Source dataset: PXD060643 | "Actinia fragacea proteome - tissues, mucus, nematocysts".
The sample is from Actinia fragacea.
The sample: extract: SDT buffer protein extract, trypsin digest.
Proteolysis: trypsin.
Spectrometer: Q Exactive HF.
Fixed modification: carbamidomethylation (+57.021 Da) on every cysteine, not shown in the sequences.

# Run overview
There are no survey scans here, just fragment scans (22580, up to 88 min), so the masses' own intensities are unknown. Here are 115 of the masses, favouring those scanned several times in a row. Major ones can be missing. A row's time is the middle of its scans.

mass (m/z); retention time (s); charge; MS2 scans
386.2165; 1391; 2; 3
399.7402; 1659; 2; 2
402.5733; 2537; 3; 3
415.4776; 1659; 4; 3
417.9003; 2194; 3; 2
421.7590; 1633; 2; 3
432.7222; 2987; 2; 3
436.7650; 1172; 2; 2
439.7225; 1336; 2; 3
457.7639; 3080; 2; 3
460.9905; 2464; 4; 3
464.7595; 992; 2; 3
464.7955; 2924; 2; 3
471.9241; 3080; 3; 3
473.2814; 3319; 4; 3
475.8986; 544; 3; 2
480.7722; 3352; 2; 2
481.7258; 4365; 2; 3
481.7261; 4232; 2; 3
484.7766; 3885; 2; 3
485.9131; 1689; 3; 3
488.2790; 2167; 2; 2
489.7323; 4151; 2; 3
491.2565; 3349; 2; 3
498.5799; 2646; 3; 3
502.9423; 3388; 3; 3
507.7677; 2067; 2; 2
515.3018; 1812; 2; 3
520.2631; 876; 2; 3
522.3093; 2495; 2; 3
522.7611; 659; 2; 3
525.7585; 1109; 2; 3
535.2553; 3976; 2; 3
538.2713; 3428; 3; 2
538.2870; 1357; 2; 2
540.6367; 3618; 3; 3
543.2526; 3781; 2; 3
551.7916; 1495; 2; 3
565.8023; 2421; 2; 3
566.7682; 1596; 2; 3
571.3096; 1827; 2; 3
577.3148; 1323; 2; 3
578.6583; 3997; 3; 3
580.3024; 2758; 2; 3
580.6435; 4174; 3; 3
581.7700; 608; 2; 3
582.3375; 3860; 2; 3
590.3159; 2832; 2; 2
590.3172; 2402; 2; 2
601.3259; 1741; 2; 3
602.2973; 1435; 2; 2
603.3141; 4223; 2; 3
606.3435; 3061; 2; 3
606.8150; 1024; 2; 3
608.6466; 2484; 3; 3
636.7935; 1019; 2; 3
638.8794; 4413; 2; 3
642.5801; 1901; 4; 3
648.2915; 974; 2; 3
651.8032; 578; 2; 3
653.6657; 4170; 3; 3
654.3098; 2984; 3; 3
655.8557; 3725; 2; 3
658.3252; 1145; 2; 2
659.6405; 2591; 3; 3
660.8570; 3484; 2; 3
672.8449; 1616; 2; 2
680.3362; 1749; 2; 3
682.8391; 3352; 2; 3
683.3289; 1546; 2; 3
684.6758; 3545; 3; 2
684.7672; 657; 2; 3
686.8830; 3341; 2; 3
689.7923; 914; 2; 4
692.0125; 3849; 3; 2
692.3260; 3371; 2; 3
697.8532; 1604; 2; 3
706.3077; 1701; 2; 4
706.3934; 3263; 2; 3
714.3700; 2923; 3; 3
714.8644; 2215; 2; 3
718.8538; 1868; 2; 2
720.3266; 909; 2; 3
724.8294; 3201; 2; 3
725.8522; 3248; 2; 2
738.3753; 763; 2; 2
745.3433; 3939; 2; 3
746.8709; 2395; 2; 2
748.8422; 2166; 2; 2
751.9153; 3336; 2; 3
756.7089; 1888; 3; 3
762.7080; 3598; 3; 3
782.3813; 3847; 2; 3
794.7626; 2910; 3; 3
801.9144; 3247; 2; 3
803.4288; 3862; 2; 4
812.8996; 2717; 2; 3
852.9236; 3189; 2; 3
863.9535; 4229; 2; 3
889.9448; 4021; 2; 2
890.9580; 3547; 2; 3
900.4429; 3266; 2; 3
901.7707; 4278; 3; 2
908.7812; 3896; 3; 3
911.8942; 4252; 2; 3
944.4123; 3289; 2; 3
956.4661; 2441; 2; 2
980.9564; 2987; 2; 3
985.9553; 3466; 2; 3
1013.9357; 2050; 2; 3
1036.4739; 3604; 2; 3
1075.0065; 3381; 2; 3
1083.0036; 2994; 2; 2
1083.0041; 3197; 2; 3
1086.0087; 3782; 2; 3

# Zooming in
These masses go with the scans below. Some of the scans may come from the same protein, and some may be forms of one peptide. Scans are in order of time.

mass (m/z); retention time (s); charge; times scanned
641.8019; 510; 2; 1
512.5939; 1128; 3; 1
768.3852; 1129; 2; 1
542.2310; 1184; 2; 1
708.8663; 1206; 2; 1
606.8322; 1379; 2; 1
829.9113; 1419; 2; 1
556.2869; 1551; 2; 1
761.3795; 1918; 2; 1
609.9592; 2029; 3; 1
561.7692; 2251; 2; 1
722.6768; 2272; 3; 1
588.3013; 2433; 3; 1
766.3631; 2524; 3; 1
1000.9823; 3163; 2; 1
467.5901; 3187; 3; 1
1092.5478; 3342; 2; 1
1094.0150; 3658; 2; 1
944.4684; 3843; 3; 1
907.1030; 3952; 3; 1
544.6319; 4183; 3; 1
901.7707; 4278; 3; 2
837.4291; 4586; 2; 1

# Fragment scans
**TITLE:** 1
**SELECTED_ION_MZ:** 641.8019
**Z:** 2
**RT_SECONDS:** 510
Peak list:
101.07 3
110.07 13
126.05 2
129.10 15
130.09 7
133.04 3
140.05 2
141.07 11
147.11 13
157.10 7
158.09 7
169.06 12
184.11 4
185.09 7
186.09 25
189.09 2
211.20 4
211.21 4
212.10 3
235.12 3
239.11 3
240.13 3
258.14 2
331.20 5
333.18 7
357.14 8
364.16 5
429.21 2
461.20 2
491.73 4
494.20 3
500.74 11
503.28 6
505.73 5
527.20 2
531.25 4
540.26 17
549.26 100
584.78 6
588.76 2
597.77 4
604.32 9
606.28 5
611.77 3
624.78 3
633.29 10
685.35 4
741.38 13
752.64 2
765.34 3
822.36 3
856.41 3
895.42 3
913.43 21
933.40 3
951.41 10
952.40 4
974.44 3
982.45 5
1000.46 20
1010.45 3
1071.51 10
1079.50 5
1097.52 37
Annotated peaks:
y1 +K 147.11
y3 +GE 333.18
y5 +GL 503.28
y6 +T 604.32
y7 +H 741.38
y8 +D 856.41
y9 +G 913.43
y10 +S 1000.46
y10^2 500.74
y11 +P 1097.52
y11^2 549.26
y12^2 +N 606.28
b2 +AN 186.09
y1-H2O 129.10
y1-NH3 130.09
y2-H2O 258.14
y9-H2O 895.42
y10-H2O 982.45
y10-H2O^2 491.73
y11-H2O 1079.50
y11-H2O^2 540.26
y12-NH3^2 597.77
b2-NH3 169.06
b10-NH3 933.40
a2 158.09
prec-NH3^2 633.29
int(PS-CO) 157.10
int(NP-CO) 184.11
int(PS) 185.09
int(NP) 212.10
int(HT) 239.11
int(PSGD) 357.14
int(PSGDH) 494.20
immonium H 110.07
Proposed sequence: ANPSGDHTGLGEK
Probability correct: 0.99
From: Vinculin (LOC116293823, A0A6P8HPZ5, Actinia tenebrosa)

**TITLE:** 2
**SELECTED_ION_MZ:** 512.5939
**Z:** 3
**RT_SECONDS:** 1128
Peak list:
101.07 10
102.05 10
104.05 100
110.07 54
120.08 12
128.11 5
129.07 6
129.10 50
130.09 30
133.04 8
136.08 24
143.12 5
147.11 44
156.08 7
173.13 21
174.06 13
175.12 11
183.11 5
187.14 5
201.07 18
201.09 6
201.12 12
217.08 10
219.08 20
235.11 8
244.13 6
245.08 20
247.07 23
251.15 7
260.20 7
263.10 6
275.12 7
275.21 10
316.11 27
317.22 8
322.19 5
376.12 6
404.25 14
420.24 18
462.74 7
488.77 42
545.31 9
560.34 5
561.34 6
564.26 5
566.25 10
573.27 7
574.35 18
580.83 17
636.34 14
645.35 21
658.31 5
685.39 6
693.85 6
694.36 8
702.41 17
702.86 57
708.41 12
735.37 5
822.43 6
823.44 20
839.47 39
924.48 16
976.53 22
Annotated peaks:
y1 +K 147.11
y2 +I 260.20
y3 +G 317.22
y4 +S 404.25
y6 +GI 574.35
y7 +Q 702.41
y8 +H 839.47
y8^2 420.24
y9 +H 976.53
y9^2 488.77
y10^2 +I 545.31
y11^2 +A 580.83
y12^2 +E 645.35
y13^2 +D 702.86
b2 +MD 247.07
b3 +E 376.12
y1-H2O 129.10
y1-NH3 130.09
y7-NH3 685.39
y12-H2O^2 636.34
y13-H2O^2 693.85
a2 219.08
int(IS-CO) 173.13
int(IS-H2O) 183.11
int(EA) 201.09
int(IS) 201.12
int(DE-CO) 217.08
int(DE) 245.08
int(IH) 251.15
int(HH) 275.12
int(DEA) 316.11
int(AIH) 322.19
immonium Q 101.07
immonium E 102.05
immonium M 104.05
immonium H 110.07
y13-H2O^2 iso1 694.36
Proposed sequence: MDEAIHHQGISGIK
Probability correct: 0.99
From: Vinculin (LOC116293823, A0A6P8HPZ5, Actinia tenebrosa)

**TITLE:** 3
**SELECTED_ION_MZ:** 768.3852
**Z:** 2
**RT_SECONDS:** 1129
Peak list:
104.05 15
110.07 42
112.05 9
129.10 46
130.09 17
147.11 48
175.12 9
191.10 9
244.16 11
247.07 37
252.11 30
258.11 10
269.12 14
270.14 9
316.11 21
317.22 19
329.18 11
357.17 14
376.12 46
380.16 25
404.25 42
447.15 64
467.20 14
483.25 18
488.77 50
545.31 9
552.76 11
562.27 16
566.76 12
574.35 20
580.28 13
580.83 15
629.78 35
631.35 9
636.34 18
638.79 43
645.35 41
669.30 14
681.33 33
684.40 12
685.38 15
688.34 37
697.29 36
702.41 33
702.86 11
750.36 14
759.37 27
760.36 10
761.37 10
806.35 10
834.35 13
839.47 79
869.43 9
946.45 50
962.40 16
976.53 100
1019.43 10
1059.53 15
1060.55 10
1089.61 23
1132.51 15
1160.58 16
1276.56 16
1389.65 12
The same neutral mass as scan 2, in a different charge state and at about the same time. The peaks in common include scan 2's y7, y8, y9, y9^2, y10^2, y11^2, y12^2 and y13^2.
Annotated peaks:
y1 +K 147.11
y3 +GI 317.22
y4 +S 404.25
y6 +GI 574.35
y7 +Q 702.41
y8 +H 839.47
y9 +H 976.53
y9^2 488.77
y10 +I 1089.61
y10^2 545.31
y11^2 +A 580.83
y12^2 +E 645.35
y13^2 +D 702.86
b2 +MD 247.07
b3 +E 376.12
b4 +A 447.15
b6 +IH 697.29
b7 +H 834.35
b8 +Q 962.40
b9 +G 1019.43
b10 +I 1132.51
b10^2 566.76
b12 +SG 1276.56
b12^2 638.79
b13 +I 1389.65
y1-H2O 129.10
y1-NH3 130.09
y7-H2O 684.40
y7-NH3 685.38
y12-H2O^2 636.34
b12-H2O^2 629.78
a6 669.30
a7 806.35
prec-H2O^2 759.37
int(DEA) 316.11
immonium M 104.05
immonium H 110.07
Proposed sequence: MDEAIHHQGISGIK
Probability correct: 0.99
From: Vinculin (LOC116293823, A0A6P8HPZ5, Actinia tenebrosa)

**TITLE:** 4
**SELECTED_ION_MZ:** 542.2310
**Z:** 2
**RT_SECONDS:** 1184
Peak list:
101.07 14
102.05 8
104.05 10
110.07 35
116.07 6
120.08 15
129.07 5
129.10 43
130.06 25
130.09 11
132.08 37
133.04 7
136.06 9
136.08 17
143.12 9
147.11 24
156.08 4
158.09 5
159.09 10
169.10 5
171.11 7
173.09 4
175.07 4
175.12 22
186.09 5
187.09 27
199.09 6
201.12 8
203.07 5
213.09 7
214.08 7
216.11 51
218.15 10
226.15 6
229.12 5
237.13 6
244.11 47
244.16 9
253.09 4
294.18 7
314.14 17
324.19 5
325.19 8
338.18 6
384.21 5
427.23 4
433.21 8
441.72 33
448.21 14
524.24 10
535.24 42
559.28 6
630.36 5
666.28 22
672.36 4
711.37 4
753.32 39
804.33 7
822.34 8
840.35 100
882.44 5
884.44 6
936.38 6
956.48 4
Annotated peaks:
y1 +R 175.12
y4 +GSE 448.21
y5 +S 535.24
y6 +M 666.28
y7 +S 753.32
y8 +S 840.35
b2 +GW 244.11
y1-NH3 158.09
y8-H2O 822.34
a2 216.11
int(SS) 175.07
immonium E 102.05
immonium M 104.05
immonium W 159.09
Proposed sequence: GWSSMSGSER
Probability correct: 0.99
From: 4-trimethylaminobutyraldehyde dehydrogenase-like (LOC116300320, A0A6P8IE98, Actinia tenebrosa)

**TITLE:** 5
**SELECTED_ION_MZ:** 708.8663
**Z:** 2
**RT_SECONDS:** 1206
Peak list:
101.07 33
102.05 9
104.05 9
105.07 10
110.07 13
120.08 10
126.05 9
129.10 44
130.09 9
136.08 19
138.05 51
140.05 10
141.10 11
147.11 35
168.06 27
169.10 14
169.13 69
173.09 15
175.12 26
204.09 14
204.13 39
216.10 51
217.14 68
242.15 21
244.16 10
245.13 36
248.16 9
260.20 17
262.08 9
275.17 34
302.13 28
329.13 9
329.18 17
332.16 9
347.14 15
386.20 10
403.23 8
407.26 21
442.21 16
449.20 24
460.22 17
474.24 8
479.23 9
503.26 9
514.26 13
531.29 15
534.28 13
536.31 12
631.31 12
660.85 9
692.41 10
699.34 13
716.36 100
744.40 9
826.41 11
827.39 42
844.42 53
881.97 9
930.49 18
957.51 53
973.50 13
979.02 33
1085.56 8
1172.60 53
Annotated peaks:
y1 +K 147.11
y2 +G 204.13
y3 +A 275.17
y4 +Q 403.23
y5 +Q 531.29
y7 +GQ 716.36
y8 +Q 844.42
y9 +L 957.51
y10 +Q 1085.56
y11 +S 1172.60
b2 +LM 245.13
b3 +S 332.16
b4 +Q 460.22
y1-H2O 129.10
y1-NH3 130.09
y4-NH3 386.20
y5-NH3 514.26
y7-NH3 699.34
y8-NH3 827.39
b4-H2O 442.21
a2 217.14
int(SQ) 216.10
int(QL) 242.15
int(MSQ-H2O) 329.13
int(SQL) 329.18
int(MSQ) 347.14
immonium Q 101.07
immonium M 104.05
Proposed sequence: LMSQLQGQQQAGK
Probability correct: 0.99
From: Mitochondrial import inner membrane translocase subunit (LOC116308203, A0A6P8J380, Actinia tenebrosa)

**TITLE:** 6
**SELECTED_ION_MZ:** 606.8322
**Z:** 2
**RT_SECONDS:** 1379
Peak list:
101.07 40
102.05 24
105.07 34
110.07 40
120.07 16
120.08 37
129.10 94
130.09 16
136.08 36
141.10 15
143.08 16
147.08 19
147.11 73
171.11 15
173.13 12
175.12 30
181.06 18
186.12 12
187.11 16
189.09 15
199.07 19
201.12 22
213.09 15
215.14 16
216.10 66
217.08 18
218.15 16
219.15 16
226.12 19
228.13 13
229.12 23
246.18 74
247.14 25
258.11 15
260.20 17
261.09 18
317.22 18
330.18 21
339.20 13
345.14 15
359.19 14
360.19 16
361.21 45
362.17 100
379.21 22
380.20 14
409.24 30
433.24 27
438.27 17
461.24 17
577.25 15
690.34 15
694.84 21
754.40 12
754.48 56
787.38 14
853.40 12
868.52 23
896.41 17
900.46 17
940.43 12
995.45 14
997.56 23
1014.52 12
Annotated peaks:
y1 +K 147.11
y2 +A 218.15
y3 +V 317.22
y7 754.48
y8 +N 868.52
y9 +E 997.56
b2 +SQ 216.10
b3 +E 345.14
y1-H2O 129.10
y1-NH3 130.09
y2-NH3 201.12
b2-NH3 199.07
int(PQL) 339.20
int(PQLV) 438.27
immonium Q 101.07
immonium E 102.05
Proposed sequence: SQENPQLVVAK
Probability correct: 0.99
From: Vinculin (LOC116293823, A0A6P8HPZ5, Actinia tenebrosa)

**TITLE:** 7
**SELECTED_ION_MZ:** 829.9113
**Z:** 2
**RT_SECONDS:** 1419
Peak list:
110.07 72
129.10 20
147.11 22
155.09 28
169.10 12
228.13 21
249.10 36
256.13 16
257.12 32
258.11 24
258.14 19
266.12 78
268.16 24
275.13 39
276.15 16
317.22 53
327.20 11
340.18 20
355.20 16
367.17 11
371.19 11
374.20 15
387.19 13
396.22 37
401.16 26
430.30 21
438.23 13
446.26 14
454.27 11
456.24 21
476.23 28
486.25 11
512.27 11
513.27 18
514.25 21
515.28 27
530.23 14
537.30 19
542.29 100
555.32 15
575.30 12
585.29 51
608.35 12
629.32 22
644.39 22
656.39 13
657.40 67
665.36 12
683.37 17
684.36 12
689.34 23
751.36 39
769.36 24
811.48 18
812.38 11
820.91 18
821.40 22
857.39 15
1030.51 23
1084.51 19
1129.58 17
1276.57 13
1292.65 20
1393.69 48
Annotated peaks:
y1 +K 147.11
y2 +E 276.15
y4 +AE 476.23
y5 +V 575.30
y6 +N 689.34
y9 +NNL 1030.51
y10 +V 1129.58
y11 +Y 1292.65
y12 +T 1393.69
b2 +HQ 266.12
b3 +T 367.17
b4 +Y 530.23
b7 +VNN 857.39
b9 +LN 1084.51
y1-H2O 129.10
y2-H2O 258.14
y3-H2O 387.19
b2-NH3 249.10
prec-H2O^2 820.91
prec-NH3^2 821.40
int(LNV) 327.20
immonium H 110.07
Proposed sequence: HQTYVNNLNVAEEK
Probability correct: 0.99
From: Superoxide dismutase (LOC116292528, A0A6P8HSS1, Actinia tenebrosa)

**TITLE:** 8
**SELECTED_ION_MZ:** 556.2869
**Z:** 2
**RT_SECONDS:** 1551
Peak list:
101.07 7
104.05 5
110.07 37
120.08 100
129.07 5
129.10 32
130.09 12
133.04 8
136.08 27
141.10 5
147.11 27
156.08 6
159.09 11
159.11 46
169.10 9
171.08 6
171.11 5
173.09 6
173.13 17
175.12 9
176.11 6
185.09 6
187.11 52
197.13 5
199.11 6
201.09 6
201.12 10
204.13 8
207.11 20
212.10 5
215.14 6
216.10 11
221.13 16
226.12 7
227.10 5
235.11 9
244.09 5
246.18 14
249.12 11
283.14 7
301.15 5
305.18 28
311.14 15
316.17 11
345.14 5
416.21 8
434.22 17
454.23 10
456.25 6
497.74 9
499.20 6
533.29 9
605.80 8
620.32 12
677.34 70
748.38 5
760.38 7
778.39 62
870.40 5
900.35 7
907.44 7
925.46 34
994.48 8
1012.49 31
Annotated peaks:
y1 +K 147.11
y2 +G 204.13
y3 +T 305.18
y4 +E 434.22
y5 +V 533.29
y6 +S 620.32
y7 +G 677.34
y8 +T 778.39
y9 +F 925.46
y10 +S 1012.49
b2 +VS 187.11
y1-H2O 129.10
y1-NH3 130.09
y4-H2O 416.21
y8-H2O 760.38
y9-H2O 907.44
y9-H2O^2 454.23
y10-H2O 994.48
y10-H2O^2 497.74
b2-H2O 169.10
b3-H2O 316.17
a2 159.11
int(SF-CO) 207.11
int(FT-CO) 221.13
int(SF) 235.11
int(FT) 249.12
immonium F 120.08
Proposed sequence: VSFTGSVETGK
Probability correct: 0.99
From: 4-trimethylaminobutyraldehyde dehydrogenase-like (LOC116300320, A0A6P8IE98, Actinia tenebrosa)

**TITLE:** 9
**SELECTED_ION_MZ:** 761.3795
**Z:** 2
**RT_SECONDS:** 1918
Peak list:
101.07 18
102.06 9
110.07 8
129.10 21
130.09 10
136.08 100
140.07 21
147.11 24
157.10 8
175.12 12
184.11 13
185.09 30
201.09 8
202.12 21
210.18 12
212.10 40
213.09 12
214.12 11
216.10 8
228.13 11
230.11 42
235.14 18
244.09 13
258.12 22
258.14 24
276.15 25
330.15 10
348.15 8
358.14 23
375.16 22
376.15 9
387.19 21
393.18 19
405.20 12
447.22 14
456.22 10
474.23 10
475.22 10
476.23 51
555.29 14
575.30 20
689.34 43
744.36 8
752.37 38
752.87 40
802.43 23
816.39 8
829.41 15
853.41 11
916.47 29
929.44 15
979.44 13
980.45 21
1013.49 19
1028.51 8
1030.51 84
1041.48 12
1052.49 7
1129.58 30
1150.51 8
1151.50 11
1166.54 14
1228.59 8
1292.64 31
Compared with scan 7, this peptide measures about 137.06 Da lighter. Recurring here: that scan's y1, y2, y4, y5, y6, y9, y10 and y11. Moved by the same mass: that scan's b3 to 230.11 (b2 here), b4 to 393.18 (b3 here).
Annotated peaks:
y1 +K 147.11
y2 +E 276.15
y3 +E 405.20
y4 +A 476.23
y5 +V 575.30
y6 +N 689.34
y7 +L 802.43
y8 +N 916.47
y9 +N 1030.51
y10 +V 1129.58
y11 +Y 1292.64
b2 +QT 230.11
b3 +Y 393.18
y1-H2O 129.10
y1-NH3 130.09
y2-H2O 258.14
y3-H2O 387.19
y9-NH3 1013.49
b2-H2O 212.10
b2-NH3 213.09
b3-H2O 375.16
b3-NH3 376.15
b4-H2O 474.23
b4-NH3 475.22
b7-NH3 816.39
b8-H2O 929.44
b9-H2O 1028.51
b11-H2O 1228.59
a1 101.07
a2 202.12
prec-H2O^2 752.37
int(AE) 201.09
int(VN) 214.12
int(NL) 228.13
int(NNLN) 456.22
immonium E 102.06
immonium Y 136.08
prec-H2O^2 iso1 752.87
Proposed sequence: QTYVNNLNVAEEK
Probability correct: 0.99
From: Superoxide dismutase (LOC116292528, A0A6P8HSS1, Actinia tenebrosa)

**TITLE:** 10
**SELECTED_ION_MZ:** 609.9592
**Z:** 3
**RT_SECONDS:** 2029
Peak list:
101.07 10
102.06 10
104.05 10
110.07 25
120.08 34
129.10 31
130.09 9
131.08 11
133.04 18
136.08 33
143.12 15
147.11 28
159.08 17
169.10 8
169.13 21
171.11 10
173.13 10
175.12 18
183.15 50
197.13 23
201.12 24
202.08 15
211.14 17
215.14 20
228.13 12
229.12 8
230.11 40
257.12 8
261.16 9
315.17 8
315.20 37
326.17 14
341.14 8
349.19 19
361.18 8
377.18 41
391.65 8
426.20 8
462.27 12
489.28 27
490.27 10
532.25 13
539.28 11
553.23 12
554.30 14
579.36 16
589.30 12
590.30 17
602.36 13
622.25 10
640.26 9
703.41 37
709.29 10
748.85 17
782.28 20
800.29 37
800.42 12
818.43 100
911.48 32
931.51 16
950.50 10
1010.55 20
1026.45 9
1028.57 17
Annotated peaks:
y1 +R 175.12
y4 +NSI 489.28
y5 +I 602.36
y6 +T 703.41
y7 +D 818.43
y8 +I 931.51
y9 +P 1028.57
b5 553.23
b6 +S 640.26
b7 +C 800.29
y7-H2O 800.42
y9-H2O 1010.55
b6-H2O 622.25
b7-H2O 782.28
b7-H2O^2 391.65
a1 102.06
int(INS) 315.17
int(PID) 326.17
immonium Q 101.07
immonium H 110.07
immonium C(cam) 133.04
Proposed sequence: ESHAQSCPIDTINSIR
Probability correct: 0.99
From: EF-hand domain-containing protein 1-like (LOC116292135, A0A6P8HRE0, Actinia tenebrosa)

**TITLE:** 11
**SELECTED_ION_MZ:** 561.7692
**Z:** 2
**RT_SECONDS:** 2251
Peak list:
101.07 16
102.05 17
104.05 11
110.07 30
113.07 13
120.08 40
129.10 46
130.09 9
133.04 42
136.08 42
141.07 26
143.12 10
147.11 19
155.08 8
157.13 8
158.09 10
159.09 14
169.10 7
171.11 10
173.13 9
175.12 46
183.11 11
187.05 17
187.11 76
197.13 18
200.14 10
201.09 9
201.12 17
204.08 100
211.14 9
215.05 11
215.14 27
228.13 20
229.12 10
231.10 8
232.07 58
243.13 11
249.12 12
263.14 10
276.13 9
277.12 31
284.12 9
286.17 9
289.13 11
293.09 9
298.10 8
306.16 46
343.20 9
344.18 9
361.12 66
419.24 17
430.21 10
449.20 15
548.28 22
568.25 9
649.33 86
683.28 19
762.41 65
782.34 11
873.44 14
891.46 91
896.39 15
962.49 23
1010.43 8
Annotated peaks:
y1 +R 175.12
y2 +M 306.16
y3 +I 419.24
y4 +E 548.28
y5 +T 649.33
y6 +I 762.41
y7 +E 891.46
y8 +A 962.49
b2 +CA 232.07
b3 +E 361.12
y1-NH3 158.09
y2-NH3 289.13
y7-H2O 873.44
a1 133.04
a2 204.08
int(IT-H2O) 197.13
int(AE) 201.09
int(IT) 215.14
int(TE) 231.10
int(EI) 243.13
int(EIT) 344.18
immonium E 102.05
immonium M 104.05
Proposed sequence: CAEITEIMR
Probability correct: 0.99
From: Vinculin (LOC116293823, A0A6P8HPZ5, Actinia tenebrosa)

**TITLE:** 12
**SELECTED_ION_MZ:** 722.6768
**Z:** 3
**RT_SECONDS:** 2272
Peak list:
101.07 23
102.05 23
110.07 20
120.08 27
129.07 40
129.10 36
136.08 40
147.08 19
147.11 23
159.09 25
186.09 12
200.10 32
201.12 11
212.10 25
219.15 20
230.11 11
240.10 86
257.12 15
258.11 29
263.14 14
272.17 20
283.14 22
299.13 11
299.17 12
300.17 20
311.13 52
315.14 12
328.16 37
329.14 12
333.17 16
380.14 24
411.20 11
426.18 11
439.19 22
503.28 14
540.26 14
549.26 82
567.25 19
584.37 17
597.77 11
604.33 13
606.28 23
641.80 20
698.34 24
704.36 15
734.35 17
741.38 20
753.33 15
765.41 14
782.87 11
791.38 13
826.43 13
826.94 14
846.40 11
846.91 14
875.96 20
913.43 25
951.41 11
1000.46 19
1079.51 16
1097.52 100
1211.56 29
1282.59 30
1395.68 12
Compared with scan 1, this peptide measures about 883.42 Da heavier. The peaks in common include scan 1's y5, y6, y7, y9, y10, y11, y11^2 and y12^2.
Annotated peaks:
y1 +K 147.11
y3 +GE 333.17
y5 +GL 503.28
y6 +T 604.33
y7 +H 741.38
y9 +GD 913.43
y10 +S 1000.46
y11 +P 1097.52
y11^2 549.26
y12 +N 1211.56
y12^2 606.28
y13 +A 1282.59
y13^2 641.80
y14 +L 1395.68
y14^2 698.34
y15^2 +W 791.38
b2 +EQ 258.11
b3 +A 329.14
y1-H2O 129.10
y11-H2O 1079.51
y11-H2O^2 540.26
y12-NH3^2 597.77
y15-NH3^2 782.87
y16-H2O^2 846.40
b2-H2O 240.10
b3-H2O 311.13
b4-H2O 439.19
b5-H2O 567.25
b6-H2O 753.33
a1 102.05
a2 230.11
int(AN) 186.09
int(QA) 200.10
int(NP) 212.10
int(QQ) 257.12
int(WL-CO) 272.17
int(ANP) 283.14
int(NPS) 299.13
int(LAN) 299.17
int(WL) 300.17
int(QW) 315.14
int(QAQ) 328.16
immonium Q 101.07
immonium H 110.07
immonium W 159.09
y16-H2O^2 iso1 846.91
Proposed sequence: EQAQQWLANPSGDHTGLGEK
Probability correct: 0.99
From: Vinculin (LOC116293823, A0A6P8HPZ5, Actinia tenebrosa)

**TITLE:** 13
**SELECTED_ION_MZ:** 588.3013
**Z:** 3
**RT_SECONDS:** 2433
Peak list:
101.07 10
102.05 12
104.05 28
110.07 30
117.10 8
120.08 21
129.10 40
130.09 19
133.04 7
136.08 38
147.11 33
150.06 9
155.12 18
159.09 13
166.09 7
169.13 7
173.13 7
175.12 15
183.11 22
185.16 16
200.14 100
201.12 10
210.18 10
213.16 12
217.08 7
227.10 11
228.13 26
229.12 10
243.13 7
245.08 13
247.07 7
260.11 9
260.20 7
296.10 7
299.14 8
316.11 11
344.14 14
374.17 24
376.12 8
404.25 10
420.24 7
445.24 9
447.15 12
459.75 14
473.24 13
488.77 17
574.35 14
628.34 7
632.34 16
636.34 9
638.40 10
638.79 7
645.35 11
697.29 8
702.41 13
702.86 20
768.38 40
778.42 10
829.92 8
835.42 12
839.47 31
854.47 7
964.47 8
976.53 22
Against scan 2, this peptide measures about 227.12 Da heavier. Recurring here: scan 2's y6, y7, y8, y8^2, y9, y9^2, y12^2 and y13^2.
Annotated peaks:
y1 +K 147.11
y2 +I 260.20
y4 +SG 404.25
y6 +GI 574.35
y7 +Q 702.41
y8 +H 839.47
y8^2 420.24
y9 +H 976.53
y9^2 488.77
y12^2 +EAI 645.35
y13^2 +D 702.86
y14^2 +M 768.38
b2 +NL 228.13
y1-H2O 129.10
y1-NH3 130.09
y12-H2O^2 636.34
a2 200.14
int(IS-CO) 173.13
int(IS-H2O) 183.11
int(IS) 201.12
int(DE-CO) 217.08
int(DE) 245.08
int(MD) 247.07
int(DEA) 316.11
int(MDE) 376.12
int(MDEA) 447.15
immonium Q 101.07
immonium E 102.05
immonium M 104.05
immonium H 110.07
Proposed sequence: NLMDEAIHHQGISGIK
Probability correct: 0.99
From: Vinculin (LOC116293823, A0A6P8HPZ5, Actinia tenebrosa)

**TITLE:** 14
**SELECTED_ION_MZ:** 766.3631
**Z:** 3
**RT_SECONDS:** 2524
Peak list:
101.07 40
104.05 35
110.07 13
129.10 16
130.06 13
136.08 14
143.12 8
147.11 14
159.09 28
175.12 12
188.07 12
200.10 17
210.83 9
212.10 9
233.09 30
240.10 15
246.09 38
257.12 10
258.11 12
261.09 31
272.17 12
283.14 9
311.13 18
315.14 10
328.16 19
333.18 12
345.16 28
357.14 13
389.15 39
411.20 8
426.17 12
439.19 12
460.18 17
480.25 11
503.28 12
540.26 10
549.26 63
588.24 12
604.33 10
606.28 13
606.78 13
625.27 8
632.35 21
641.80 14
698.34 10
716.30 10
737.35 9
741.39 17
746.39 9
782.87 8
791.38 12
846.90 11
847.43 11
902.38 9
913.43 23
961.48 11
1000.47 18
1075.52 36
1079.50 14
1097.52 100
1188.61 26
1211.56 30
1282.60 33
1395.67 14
Compared with scan 12, the neutral mass is about 131.06 Da heavier. The peaks in common include scan 12's y11^2, y12, y12^2, y13, y13^2, y14, y14^2 and y15^2.
Annotated peaks:
y1 +K 147.11
y3 +GE 333.18
y5 +GL 503.28
y6 +T 604.33
y7 +H 741.39
y9 +GD 913.43
y10 +S 1000.47
y11 +P 1097.52
y11^2 549.26
y12 +N 1211.56
y12^2 606.28
y13 +A 1282.60
y13^2 641.80
y14 +L 1395.67
y14^2 698.34
y15^2 +W 791.38
b2 +ME 261.09
b3 +Q 389.15
b4 +A 460.18
b5 +Q 588.24
b6 +Q 716.30
b7 +W 902.38
y1-H2O 129.10
y11-H2O 1079.50
y11-H2O^2 540.26
y15-NH3^2 782.87
y16-NH3^2 846.90
a2 233.09
int(QA) 200.10
int(NP) 212.10
int(EQ-H2O) 240.10
int(QQ) 257.12
int(EQ) 258.11
int(ANP) 283.14
int(QW) 315.14
int(QAQ) 328.16
int(PSGD) 357.14
immonium Q 101.07
immonium M 104.05
immonium H 110.07
immonium W 159.09
y12^2 iso1 606.78
Proposed sequence: MEQAQQWLANPSGDHTGLGEK
Probability correct: 0.99
From: Vinculin (LOC116293823, A0A6P8HPZ5, Actinia tenebrosa)

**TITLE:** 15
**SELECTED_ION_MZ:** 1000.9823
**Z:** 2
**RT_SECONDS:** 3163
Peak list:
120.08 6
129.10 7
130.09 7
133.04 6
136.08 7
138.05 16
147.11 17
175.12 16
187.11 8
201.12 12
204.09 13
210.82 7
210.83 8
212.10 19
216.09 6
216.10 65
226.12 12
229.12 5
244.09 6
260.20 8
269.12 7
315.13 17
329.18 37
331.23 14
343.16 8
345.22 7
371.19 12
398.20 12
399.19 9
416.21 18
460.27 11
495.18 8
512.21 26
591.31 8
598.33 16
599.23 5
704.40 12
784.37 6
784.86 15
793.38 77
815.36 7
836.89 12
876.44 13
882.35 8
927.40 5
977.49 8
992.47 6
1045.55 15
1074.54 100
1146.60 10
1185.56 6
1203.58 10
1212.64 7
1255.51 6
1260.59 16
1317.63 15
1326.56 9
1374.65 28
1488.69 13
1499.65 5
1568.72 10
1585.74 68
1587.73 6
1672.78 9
Annotated peaks:
y1 +K 147.11
y2 +I 260.20
y3 +A 331.23
y4 +E 460.27
y5 +M 591.31
y6 +L 704.40
y8 +GD 876.44
y9 +T 977.49
y10 +P 1074.54
y11 +E 1203.58
y13 +GG 1317.63
y14 +G 1374.65
y15 +N 1488.69
y16 +P 1585.74
y16^2 793.38
y17 +S 1672.78
y17^2 836.89
b2 +TN 216.10
b3 +L 329.18
b4 +S 416.21
b10 927.40
y1-H2O 129.10
y1-NH3 130.09
y16-NH3 1568.72
y16-H2O^2 784.37
y16-NH3^2 784.86
b4-H2O 398.20
b4-NH3 399.19
prec-NH3^2 992.47
int(LS) 201.12
int(PN) 212.10
int(DL) 229.12
int(GGE) 244.09
int(PNG) 269.12
int(PNGGGE) 512.21
Proposed sequence: TNLSPNGGGEPTGDLMEAIK
Probability correct: 0.99
From: Superoxide dismutase (LOC116292528, A0A6P8HSS1, Actinia tenebrosa)

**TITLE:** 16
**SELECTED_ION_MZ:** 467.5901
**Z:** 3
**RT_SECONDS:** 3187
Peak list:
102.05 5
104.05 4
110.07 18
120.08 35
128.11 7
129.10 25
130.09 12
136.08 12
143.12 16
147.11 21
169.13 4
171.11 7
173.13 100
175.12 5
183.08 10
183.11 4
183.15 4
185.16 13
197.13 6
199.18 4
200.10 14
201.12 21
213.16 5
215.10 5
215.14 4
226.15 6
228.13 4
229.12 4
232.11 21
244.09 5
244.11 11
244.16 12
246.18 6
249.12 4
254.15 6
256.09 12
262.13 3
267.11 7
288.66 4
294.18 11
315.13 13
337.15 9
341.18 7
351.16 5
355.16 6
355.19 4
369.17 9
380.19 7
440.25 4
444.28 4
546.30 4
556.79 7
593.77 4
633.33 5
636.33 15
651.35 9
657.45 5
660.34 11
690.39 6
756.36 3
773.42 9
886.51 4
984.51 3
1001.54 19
Annotated peaks:
y1 +K 147.11
y2 +V 246.18
y4 +HY 546.30
y5 +N 660.34
y6 +L 773.42
y7 +L 886.51
y8 +D 1001.54
b2 +SI 201.12
y1-H2O 129.10
y1-NH3 130.09
y8-NH3 984.51
y9-NH3^2 556.79
b2-H2O 183.11
b3-H2O 254.15
a2 173.13
a3 244.16
int(AQ) 200.10
int(LN) 228.13
int(DL) 229.12
int(QD) 244.09
int(AQD) 315.13
immonium H 110.07
immonium Y 136.08
Proposed sequence: SIAQDLLNHYVK
Probability correct: 0.99
From: Vacuolar protein sorting-associated protein 51 homolog (LOC116291274, A0A6P8HNT4, Actinia tenebrosa)

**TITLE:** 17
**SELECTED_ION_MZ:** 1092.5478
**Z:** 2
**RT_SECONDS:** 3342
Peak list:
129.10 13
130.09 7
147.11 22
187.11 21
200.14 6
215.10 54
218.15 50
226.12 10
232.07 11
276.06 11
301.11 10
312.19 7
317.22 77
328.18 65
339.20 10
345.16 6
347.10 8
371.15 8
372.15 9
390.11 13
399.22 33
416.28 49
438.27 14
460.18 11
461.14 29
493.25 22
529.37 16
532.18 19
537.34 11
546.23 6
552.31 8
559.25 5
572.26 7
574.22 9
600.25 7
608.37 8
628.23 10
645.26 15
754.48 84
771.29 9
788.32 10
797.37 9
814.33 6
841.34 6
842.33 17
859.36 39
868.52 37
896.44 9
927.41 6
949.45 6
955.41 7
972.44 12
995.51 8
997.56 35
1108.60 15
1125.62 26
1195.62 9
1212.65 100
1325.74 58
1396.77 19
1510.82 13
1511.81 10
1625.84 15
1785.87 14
Against scan 6, this peptide measures about 971.43 Da heavier. The peaks in common include scan 6's y1, y2, y3, y7, y8 and y9.
Annotated peaks:
y1 +K 147.11
y2 +A 218.15
y3 +V 317.22
y4 +V 416.28
y5 +L 529.37
y7 +PQ 754.48
y8 +N 868.52
y9 +E 997.56
y10 +Q 1125.62
y11 +S 1212.65
y12 +L 1325.74
y13 +A 1396.77
y14 +N 1510.82
y15 +D 1625.84
y16 +C 1785.87
b2 +DV 215.10
b3 +L 328.18
b4 +A 399.22
b5 +C 559.25
b7 +DN 788.32
b8 +A 859.36
b9 +L 972.44
y1-H2O 129.10
y1-NH3 130.09
y2-H2O 200.14
y10-NH3 1108.60
y11-NH3 1195.62
b7-NH3 771.29
b8-H2O 841.34
b8-NH3 842.33
b9-NH3 955.41
a2 187.11
int(PQ) 226.12
int(AC) 232.07
int(CD) 276.06
int(DNA) 301.11
int(PQL) 339.20
int(LAC) 345.16
int(ACD) 347.10
int(QEN) 372.15
int(CDN) 390.11
int(PQLV) 438.27
int(LACD) 460.18
int(ACDN) 461.14
int(PQLVV) 537.34
int(PQLVVA) 608.37
Proposed sequence: DVLACDNALSQENPQLVVAK
Probability correct: 0.99
From: Vinculin (LOC116293823, A0A6P8HPZ5, Actinia tenebrosa)

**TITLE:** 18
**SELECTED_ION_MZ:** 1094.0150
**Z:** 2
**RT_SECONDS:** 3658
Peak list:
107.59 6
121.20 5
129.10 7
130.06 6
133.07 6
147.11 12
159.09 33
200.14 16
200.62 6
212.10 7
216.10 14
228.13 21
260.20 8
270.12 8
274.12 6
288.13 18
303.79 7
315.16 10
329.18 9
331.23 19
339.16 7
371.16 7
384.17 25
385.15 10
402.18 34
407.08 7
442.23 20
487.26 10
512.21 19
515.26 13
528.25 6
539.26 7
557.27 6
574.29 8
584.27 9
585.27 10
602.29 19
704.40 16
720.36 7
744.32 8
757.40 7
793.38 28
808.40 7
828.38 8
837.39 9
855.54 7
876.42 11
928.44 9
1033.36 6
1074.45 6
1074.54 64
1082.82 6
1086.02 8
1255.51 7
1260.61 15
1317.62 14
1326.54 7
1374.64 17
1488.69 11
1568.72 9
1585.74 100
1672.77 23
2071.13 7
Compared with scan 15, this peptide measures about 186.07 Da heavier. The peaks in common include that scan's y6, y10, y13, y14, y15, y16, y16^2 and y17. Moved by the same mass: that scan's b3 to 515.26 (b4 here), b4 to 602.29 (b5 here).
Annotated peaks:
y1 +K 147.11
y2 +I 260.20
y3 +A 331.23
y6 +LME 704.40
y10 1074.54
y12 +GE 1260.61
y13 +G 1317.62
y14 +G 1374.64
y15 +N 1488.69
y16 +P 1585.74
y16^2 793.38
y17 +S 1672.77
b2 +WT 288.13
b3 +N 402.18
b4 +L 515.26
b5 +S 602.29
y1-H2O 129.10
y5-NH3 574.29
y16-NH3 1568.72
y17-NH3^2 828.38
b2-H2O 270.12
b3-H2O 384.17
b3-NH3 385.15
b5-H2O 584.27
b5-NH3 585.27
a4 487.26
int(NL-CO) 200.14
int(PN) 212.10
int(TN) 216.10
int(NL) 228.13
int(NLS) 315.16
int(TNL) 329.18
int(PTGD) 371.16
int(PNGGGE) 512.21
immonium W 159.09
Proposed sequence: WTNLSPNGGGEPTGDLMEAIK
Probability correct: 0.90
From: Superoxide dismutase (LOC116292528, A0A6P8HSS1, Actinia tenebrosa)

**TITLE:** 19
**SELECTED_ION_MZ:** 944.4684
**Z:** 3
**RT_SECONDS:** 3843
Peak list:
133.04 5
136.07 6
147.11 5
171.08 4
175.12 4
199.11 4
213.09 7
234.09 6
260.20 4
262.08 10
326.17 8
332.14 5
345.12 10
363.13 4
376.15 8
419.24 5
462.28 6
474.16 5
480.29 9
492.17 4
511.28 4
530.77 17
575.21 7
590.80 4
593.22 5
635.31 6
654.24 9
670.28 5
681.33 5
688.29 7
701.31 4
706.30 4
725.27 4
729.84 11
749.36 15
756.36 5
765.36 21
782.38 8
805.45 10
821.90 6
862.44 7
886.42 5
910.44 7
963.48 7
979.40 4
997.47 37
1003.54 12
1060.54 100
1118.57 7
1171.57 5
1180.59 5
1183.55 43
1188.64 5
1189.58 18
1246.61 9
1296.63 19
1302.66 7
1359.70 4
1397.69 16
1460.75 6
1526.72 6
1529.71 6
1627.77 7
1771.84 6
Annotated peaks:
y1 +R 175.12
y3 +IM 419.24
y5 +TD 635.31
y6 +N 749.36
y7 +I 862.44
y8 +T 963.48
y9 +P 1060.54
y9^2 530.77
y10 +E 1189.58
y11 +L 1302.66
b4 480.29
b7 +PDL 805.45
b10 +PYD 1180.59
b10^2 590.80
b12^2 +YD 729.84
b13 +A 1529.71
b13^2 765.36
b14^2 +L 821.90
b15 +E 1771.84
b15^2 886.42
y10-H2O 1171.57
b4-H2O 462.28
b13-H2O^2 756.36
int(PT) 199.11
int(PD) 213.09
int(LPD) 326.17
int(PYD) 376.15
int(PYDYD) 654.24
int(PDLPYD) 701.31
int(PYDYDA) 725.27
immonium Y 136.07
Proposed sequence: KHTLPDLPYDYDALEPTINTDIMR
Probability correct: 0.99
From: Superoxide dismutase (LOC116292528, A0A6P8HSS1, Actinia tenebrosa)

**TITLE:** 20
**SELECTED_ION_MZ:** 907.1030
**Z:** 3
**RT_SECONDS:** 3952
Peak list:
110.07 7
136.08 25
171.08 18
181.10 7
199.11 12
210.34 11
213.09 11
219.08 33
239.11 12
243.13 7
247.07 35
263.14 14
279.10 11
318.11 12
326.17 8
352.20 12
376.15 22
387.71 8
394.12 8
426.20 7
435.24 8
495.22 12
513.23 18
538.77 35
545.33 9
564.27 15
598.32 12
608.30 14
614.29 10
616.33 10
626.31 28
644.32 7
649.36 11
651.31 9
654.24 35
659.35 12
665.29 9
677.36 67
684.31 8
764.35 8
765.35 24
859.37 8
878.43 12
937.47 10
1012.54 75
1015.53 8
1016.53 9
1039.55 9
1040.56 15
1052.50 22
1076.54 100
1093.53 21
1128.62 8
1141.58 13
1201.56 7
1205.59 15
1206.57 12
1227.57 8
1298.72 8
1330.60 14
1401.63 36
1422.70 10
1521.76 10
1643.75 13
Annotated peaks:
y3 +IM(+15.99)R 435.24
y5 +TD 651.31
y6 +N 765.35
y7 +I 878.43
y9 +PT 1076.54
y9^2 538.77
y10 +E 1205.59
b2 +HT 239.11
b3 +L 352.20
b5 +PD 564.27
b6 +L 677.36
b7^2 +P 387.71
b8 +Y 937.47
b9 +D 1052.50
b11 +YD 1330.60
b12 +A 1401.63
b14 +LE 1643.75
y9-CH4SO 1012.54
y10-CH4SO 1141.58
b6-H2O 659.35
a6 649.36
int(PT-H2O) 181.10
int(PT) 199.11
int(PD) 213.09
int(LE) 243.13
int(YD) 279.10
int(LPD) 326.17
int(PYD) 376.15
int(DYD) 394.12
int(PYDYD) 654.24
immonium H 110.07
immonium Y 136.08
Proposed sequence: HTLPDLPYDYDALEPTINTDIM(+15.99)R
Probability correct: 0.99
From: Superoxide dismutase (LOC116292528, A0A6P8HSS1, Actinia tenebrosa)

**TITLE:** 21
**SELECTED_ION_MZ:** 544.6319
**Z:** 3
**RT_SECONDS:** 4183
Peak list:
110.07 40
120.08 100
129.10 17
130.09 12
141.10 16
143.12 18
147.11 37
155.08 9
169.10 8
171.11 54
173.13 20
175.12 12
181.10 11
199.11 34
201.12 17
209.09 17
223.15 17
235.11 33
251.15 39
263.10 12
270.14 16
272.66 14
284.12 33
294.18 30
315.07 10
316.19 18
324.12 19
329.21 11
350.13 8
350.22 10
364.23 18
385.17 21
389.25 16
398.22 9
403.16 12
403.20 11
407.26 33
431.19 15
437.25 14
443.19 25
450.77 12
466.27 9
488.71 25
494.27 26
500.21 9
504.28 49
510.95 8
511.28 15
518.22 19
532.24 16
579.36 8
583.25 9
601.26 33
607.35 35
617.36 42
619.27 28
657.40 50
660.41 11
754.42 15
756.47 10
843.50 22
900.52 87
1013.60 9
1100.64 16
Annotated peaks:
y1 +K 147.11
y2 +F 294.18
y3 +I 407.26
y4^2 +H 272.66
y5 +I 657.40
y5^2 329.21
y6 +V 756.47
y7 +S 843.50
y8 +G 900.52
y8^2 450.77
y9 +I 1013.60
y10 +S 1100.64
y14^3 510.95
b2 +TP 199.11
b3 +A 270.14
b4 +D 385.17
b5 +F 532.24
b6 +S 619.27
y1-H2O 129.10
y1-NH3 130.09
b2-H2O 181.10
b6-H2O 601.26
a2 171.11
int(PA-CO) 141.10
int(PA) 169.10
int(SI-CO) 173.13
int(SI) 201.12
int(IH-CO) 223.15
int(FS) 235.11
int(IH) 251.15
int(DF) 263.10
int(PAD) 284.12
int(DFS) 350.13
int(VIH) 350.22
int(IHI) 364.23
int(HIF) 398.22
int(PADF) 431.19
int(SVIH) 437.25
int(PADFS) 518.22
immonium H 110.07
immonium F 120.08
y14^3 iso1 511.28
Proposed sequence: TPADFSIGSVIHIFK
Probability correct: 0.98
From: EF-hand domain-containing protein 1-like (LOC116292135, A0A6P8HRE0, Actinia tenebrosa)

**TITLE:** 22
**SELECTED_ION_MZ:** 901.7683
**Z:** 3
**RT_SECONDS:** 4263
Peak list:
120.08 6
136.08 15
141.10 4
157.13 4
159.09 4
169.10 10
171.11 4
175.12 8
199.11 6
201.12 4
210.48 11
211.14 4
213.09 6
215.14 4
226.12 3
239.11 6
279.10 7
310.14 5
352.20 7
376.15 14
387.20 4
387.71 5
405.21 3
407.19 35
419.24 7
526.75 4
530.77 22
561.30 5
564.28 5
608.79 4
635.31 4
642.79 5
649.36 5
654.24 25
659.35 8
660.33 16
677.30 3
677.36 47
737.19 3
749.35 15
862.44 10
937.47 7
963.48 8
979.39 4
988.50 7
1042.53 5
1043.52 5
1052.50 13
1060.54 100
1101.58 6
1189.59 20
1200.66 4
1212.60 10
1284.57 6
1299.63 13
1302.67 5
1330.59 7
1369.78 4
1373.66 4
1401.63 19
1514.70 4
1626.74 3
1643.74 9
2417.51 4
Relative to scan 20, the neutral mass is about 16.00 Da lighter. The peaks in common include that scan's b5, b6, b7^2, b8, b9, b11, b12 and b14. Shifted by that mass: that scan's y3 to 419.24, y5 to 635.31, y6 to 749.35, y7 to 862.44, y9 to 1060.54.
Annotated peaks:
y1 +R 175.12
y3 +IM 419.24
y5 +TD 635.31
y6 +N 749.35
y7 +I 862.44
y8 +T 963.48
y9 +P 1060.54
y9^2 530.77
y10 +E 1189.59
y11 +L 1302.67
b2 +HT 239.11
b3 +L 352.20
b5 +PD 564.28
b6 +L 677.36
b7^2 +P 387.71
b8 +Y 937.47
b9 +D 1052.50
b9^2 526.75
b11 +YD 1330.59
b12 +A 1401.63
b13 +L 1514.70
b14 +E 1643.74
y9-H2O 1042.53
y9-NH3 1043.52
b6-H2O 659.35
a6 649.36
int(PT-CO) 171.11
int(PT) 199.11
int(LP) 211.14
int(PD) 213.09
int(TL) 215.14
int(YD) 279.10
int(PYD) 376.15
int(PYDYD) 654.24
immonium Y 136.08
Proposed sequence: HTLPDLPYDYDALEPTINTDIMR
Probability correct: 0.99
From: Superoxide dismutase (LOC116292528, A0A6P8HSS1, Actinia tenebrosa)

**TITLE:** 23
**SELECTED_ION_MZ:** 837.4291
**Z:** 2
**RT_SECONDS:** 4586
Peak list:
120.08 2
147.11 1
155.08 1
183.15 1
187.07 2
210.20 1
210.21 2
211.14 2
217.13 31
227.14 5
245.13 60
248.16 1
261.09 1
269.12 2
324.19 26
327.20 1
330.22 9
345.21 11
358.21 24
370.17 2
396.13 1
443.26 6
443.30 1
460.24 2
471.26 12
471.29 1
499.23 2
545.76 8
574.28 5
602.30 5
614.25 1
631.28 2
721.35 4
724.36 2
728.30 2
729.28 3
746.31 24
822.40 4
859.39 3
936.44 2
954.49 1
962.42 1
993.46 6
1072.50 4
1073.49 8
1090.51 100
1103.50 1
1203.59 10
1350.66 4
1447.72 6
Annotated peaks:
y1 +K 147.11
y2 +T 248.16
y3 +P 345.21
y4 +D 460.24
y5 +N 574.28
y6 +F 721.35
y7 +T 822.40
y8 +N 936.44
y9 +G 993.46
y10 +P 1090.51
y10^2 545.76
y11 +L 1203.59
y11^2 602.30
y12 +F 1350.66
y13 +P 1447.72
y13^2 724.36
b2 +(+42.01)-AL 227.14
b3 +P 324.19
b4 +F 471.26
y3-H2O 327.20
y10-H2O 1072.50
y10-NH3 1073.49
a4 443.26
int(PG) 155.08
int(LP-CO) 183.15
int(LP) 211.14
int(PF-CO) 217.13
int(PF) 245.13
int(PGN) 269.12
int(LPF) 358.21
int(PGNT) 370.17
int(LPFL) 471.29
int(PGNTFN) 631.28
immonium F 120.08
Proposed sequence: (+42.01)-ALPFLPGNTFNDPTK
Probability correct: 0.99
From: EF-hand domain-containing protein 1-like (LOC116292135, A0A6P8HRE0, Actinia tenebrosa)

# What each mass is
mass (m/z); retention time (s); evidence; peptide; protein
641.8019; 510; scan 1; ANPSGDHTGLGEK; Vinculin (A0A6P8HPZ5)
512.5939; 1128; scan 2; MDEAIHHQGISGIK; Vinculin (A0A6P8HPZ5)
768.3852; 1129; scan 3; MDEAIHHQGISGIK; Vinculin (A0A6P8HPZ5)
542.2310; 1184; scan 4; GWSSMSGSER; 4-trimethylaminobutyraldehyde dehydrogenase-like (A0A6P8IE98)
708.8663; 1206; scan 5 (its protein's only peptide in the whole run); LMSQLQGQQQAGK; Mitochondrial import inner membrane translocase subunit (A0A6P8J380) (rests on one peptide)
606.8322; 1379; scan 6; SQENPQLVVAK; Vinculin (A0A6P8HPZ5)
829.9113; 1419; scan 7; HQTYVNNLNVAEEK; Superoxide dismutase (A0A6P8HSS1)
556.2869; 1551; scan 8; VSFTGSVETGK; 4-trimethylaminobutyraldehyde dehydrogenase-like (A0A6P8IE98)
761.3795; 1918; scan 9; QTYVNNLNVAEEK; Superoxide dismutase (A0A6P8HSS1)
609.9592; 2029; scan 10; ESHAQSCPIDTINSIR; EF-hand domain-containing protein 1-like (A0A6P8HRE0)
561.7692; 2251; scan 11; CAEITEIMR; Vinculin (A0A6P8HPZ5)
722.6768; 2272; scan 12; EQAQQWLANPSGDHTGLGEK; Vinculin (A0A6P8HPZ5)
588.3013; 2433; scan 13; NLMDEAIHHQGISGIK; Vinculin (A0A6P8HPZ5)
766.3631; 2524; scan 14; MEQAQQWLANPSGDHTGLGEK; Vinculin (A0A6P8HPZ5)
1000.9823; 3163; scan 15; TNLSPNGGGEPTGDLMEAIK; Superoxide dismutase (A0A6P8HSS1)
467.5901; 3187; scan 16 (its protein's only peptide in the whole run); SIAQDLLNHYVK; Vacuolar protein sorting-associated protein 51 homolog (A0A6P8HNT4) (rests on one peptide)
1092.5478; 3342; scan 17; DVLACDNALSQENPQLVVAK; Vinculin (A0A6P8HPZ5)
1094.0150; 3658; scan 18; WTNLSPNGGGEPTGDLMEAIK; Superoxide dismutase (A0A6P8HSS1)
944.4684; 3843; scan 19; KHTLPDLPYDYDALEPTINTDIMR; Superoxide dismutase (A0A6P8HSS1)
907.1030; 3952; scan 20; HTLPDLPYDYDALEPTINTDIM(+15.99)R; Superoxide dismutase (A0A6P8HSS1)
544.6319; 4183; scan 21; TPADFSIGSVIHIFK; EF-hand domain-containing protein 1-like (A0A6P8HRE0)
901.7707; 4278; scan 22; HTLPDLPYDYDALEPTINTDIMR; Superoxide dismutase (A0A6P8HSS1)
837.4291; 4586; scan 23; (+42.01)-ALPFLPGNTFNDPTK; EF-hand domain-containing protein 1-like (A0A6P8HRE0)

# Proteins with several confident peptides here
- Scans 1, 2, 3, 6, 11, 12, 13, 14 and 17: 8 peptides of Vinculin (LOC116293823, A0A6P8HPZ5, Actinia tenebrosa). These scans cover residues 235-243, 361-376, 386-406 and 623-642 of its 970 residues.
- Scans 4 and 8: 2 peptides of 4-trimethylaminobutyraldehyde dehydrogenase-like (LOC116300320, A0A6P8IE98, Actinia tenebrosa). These scans cover residues 88-97 and 252-262 of its 520 residues.
- Scans 7, 9, 15, 18, 19, 20 and 22: 6 peptides of Superoxide dismutase (LOC116292528, A0A6P8HSS1, Actinia tenebrosa). These scans cover residues 27-50, 57-70 and 104-124 of its 224 residues.
- Scans 10, 21 and 23: 3 peptides of EF-hand domain-containing protein 1-like (LOC116292135, A0A6P8HRE0, Actinia tenebrosa). These scans cover residues 2-16, 480-494 and 511-526 of its 567 residues.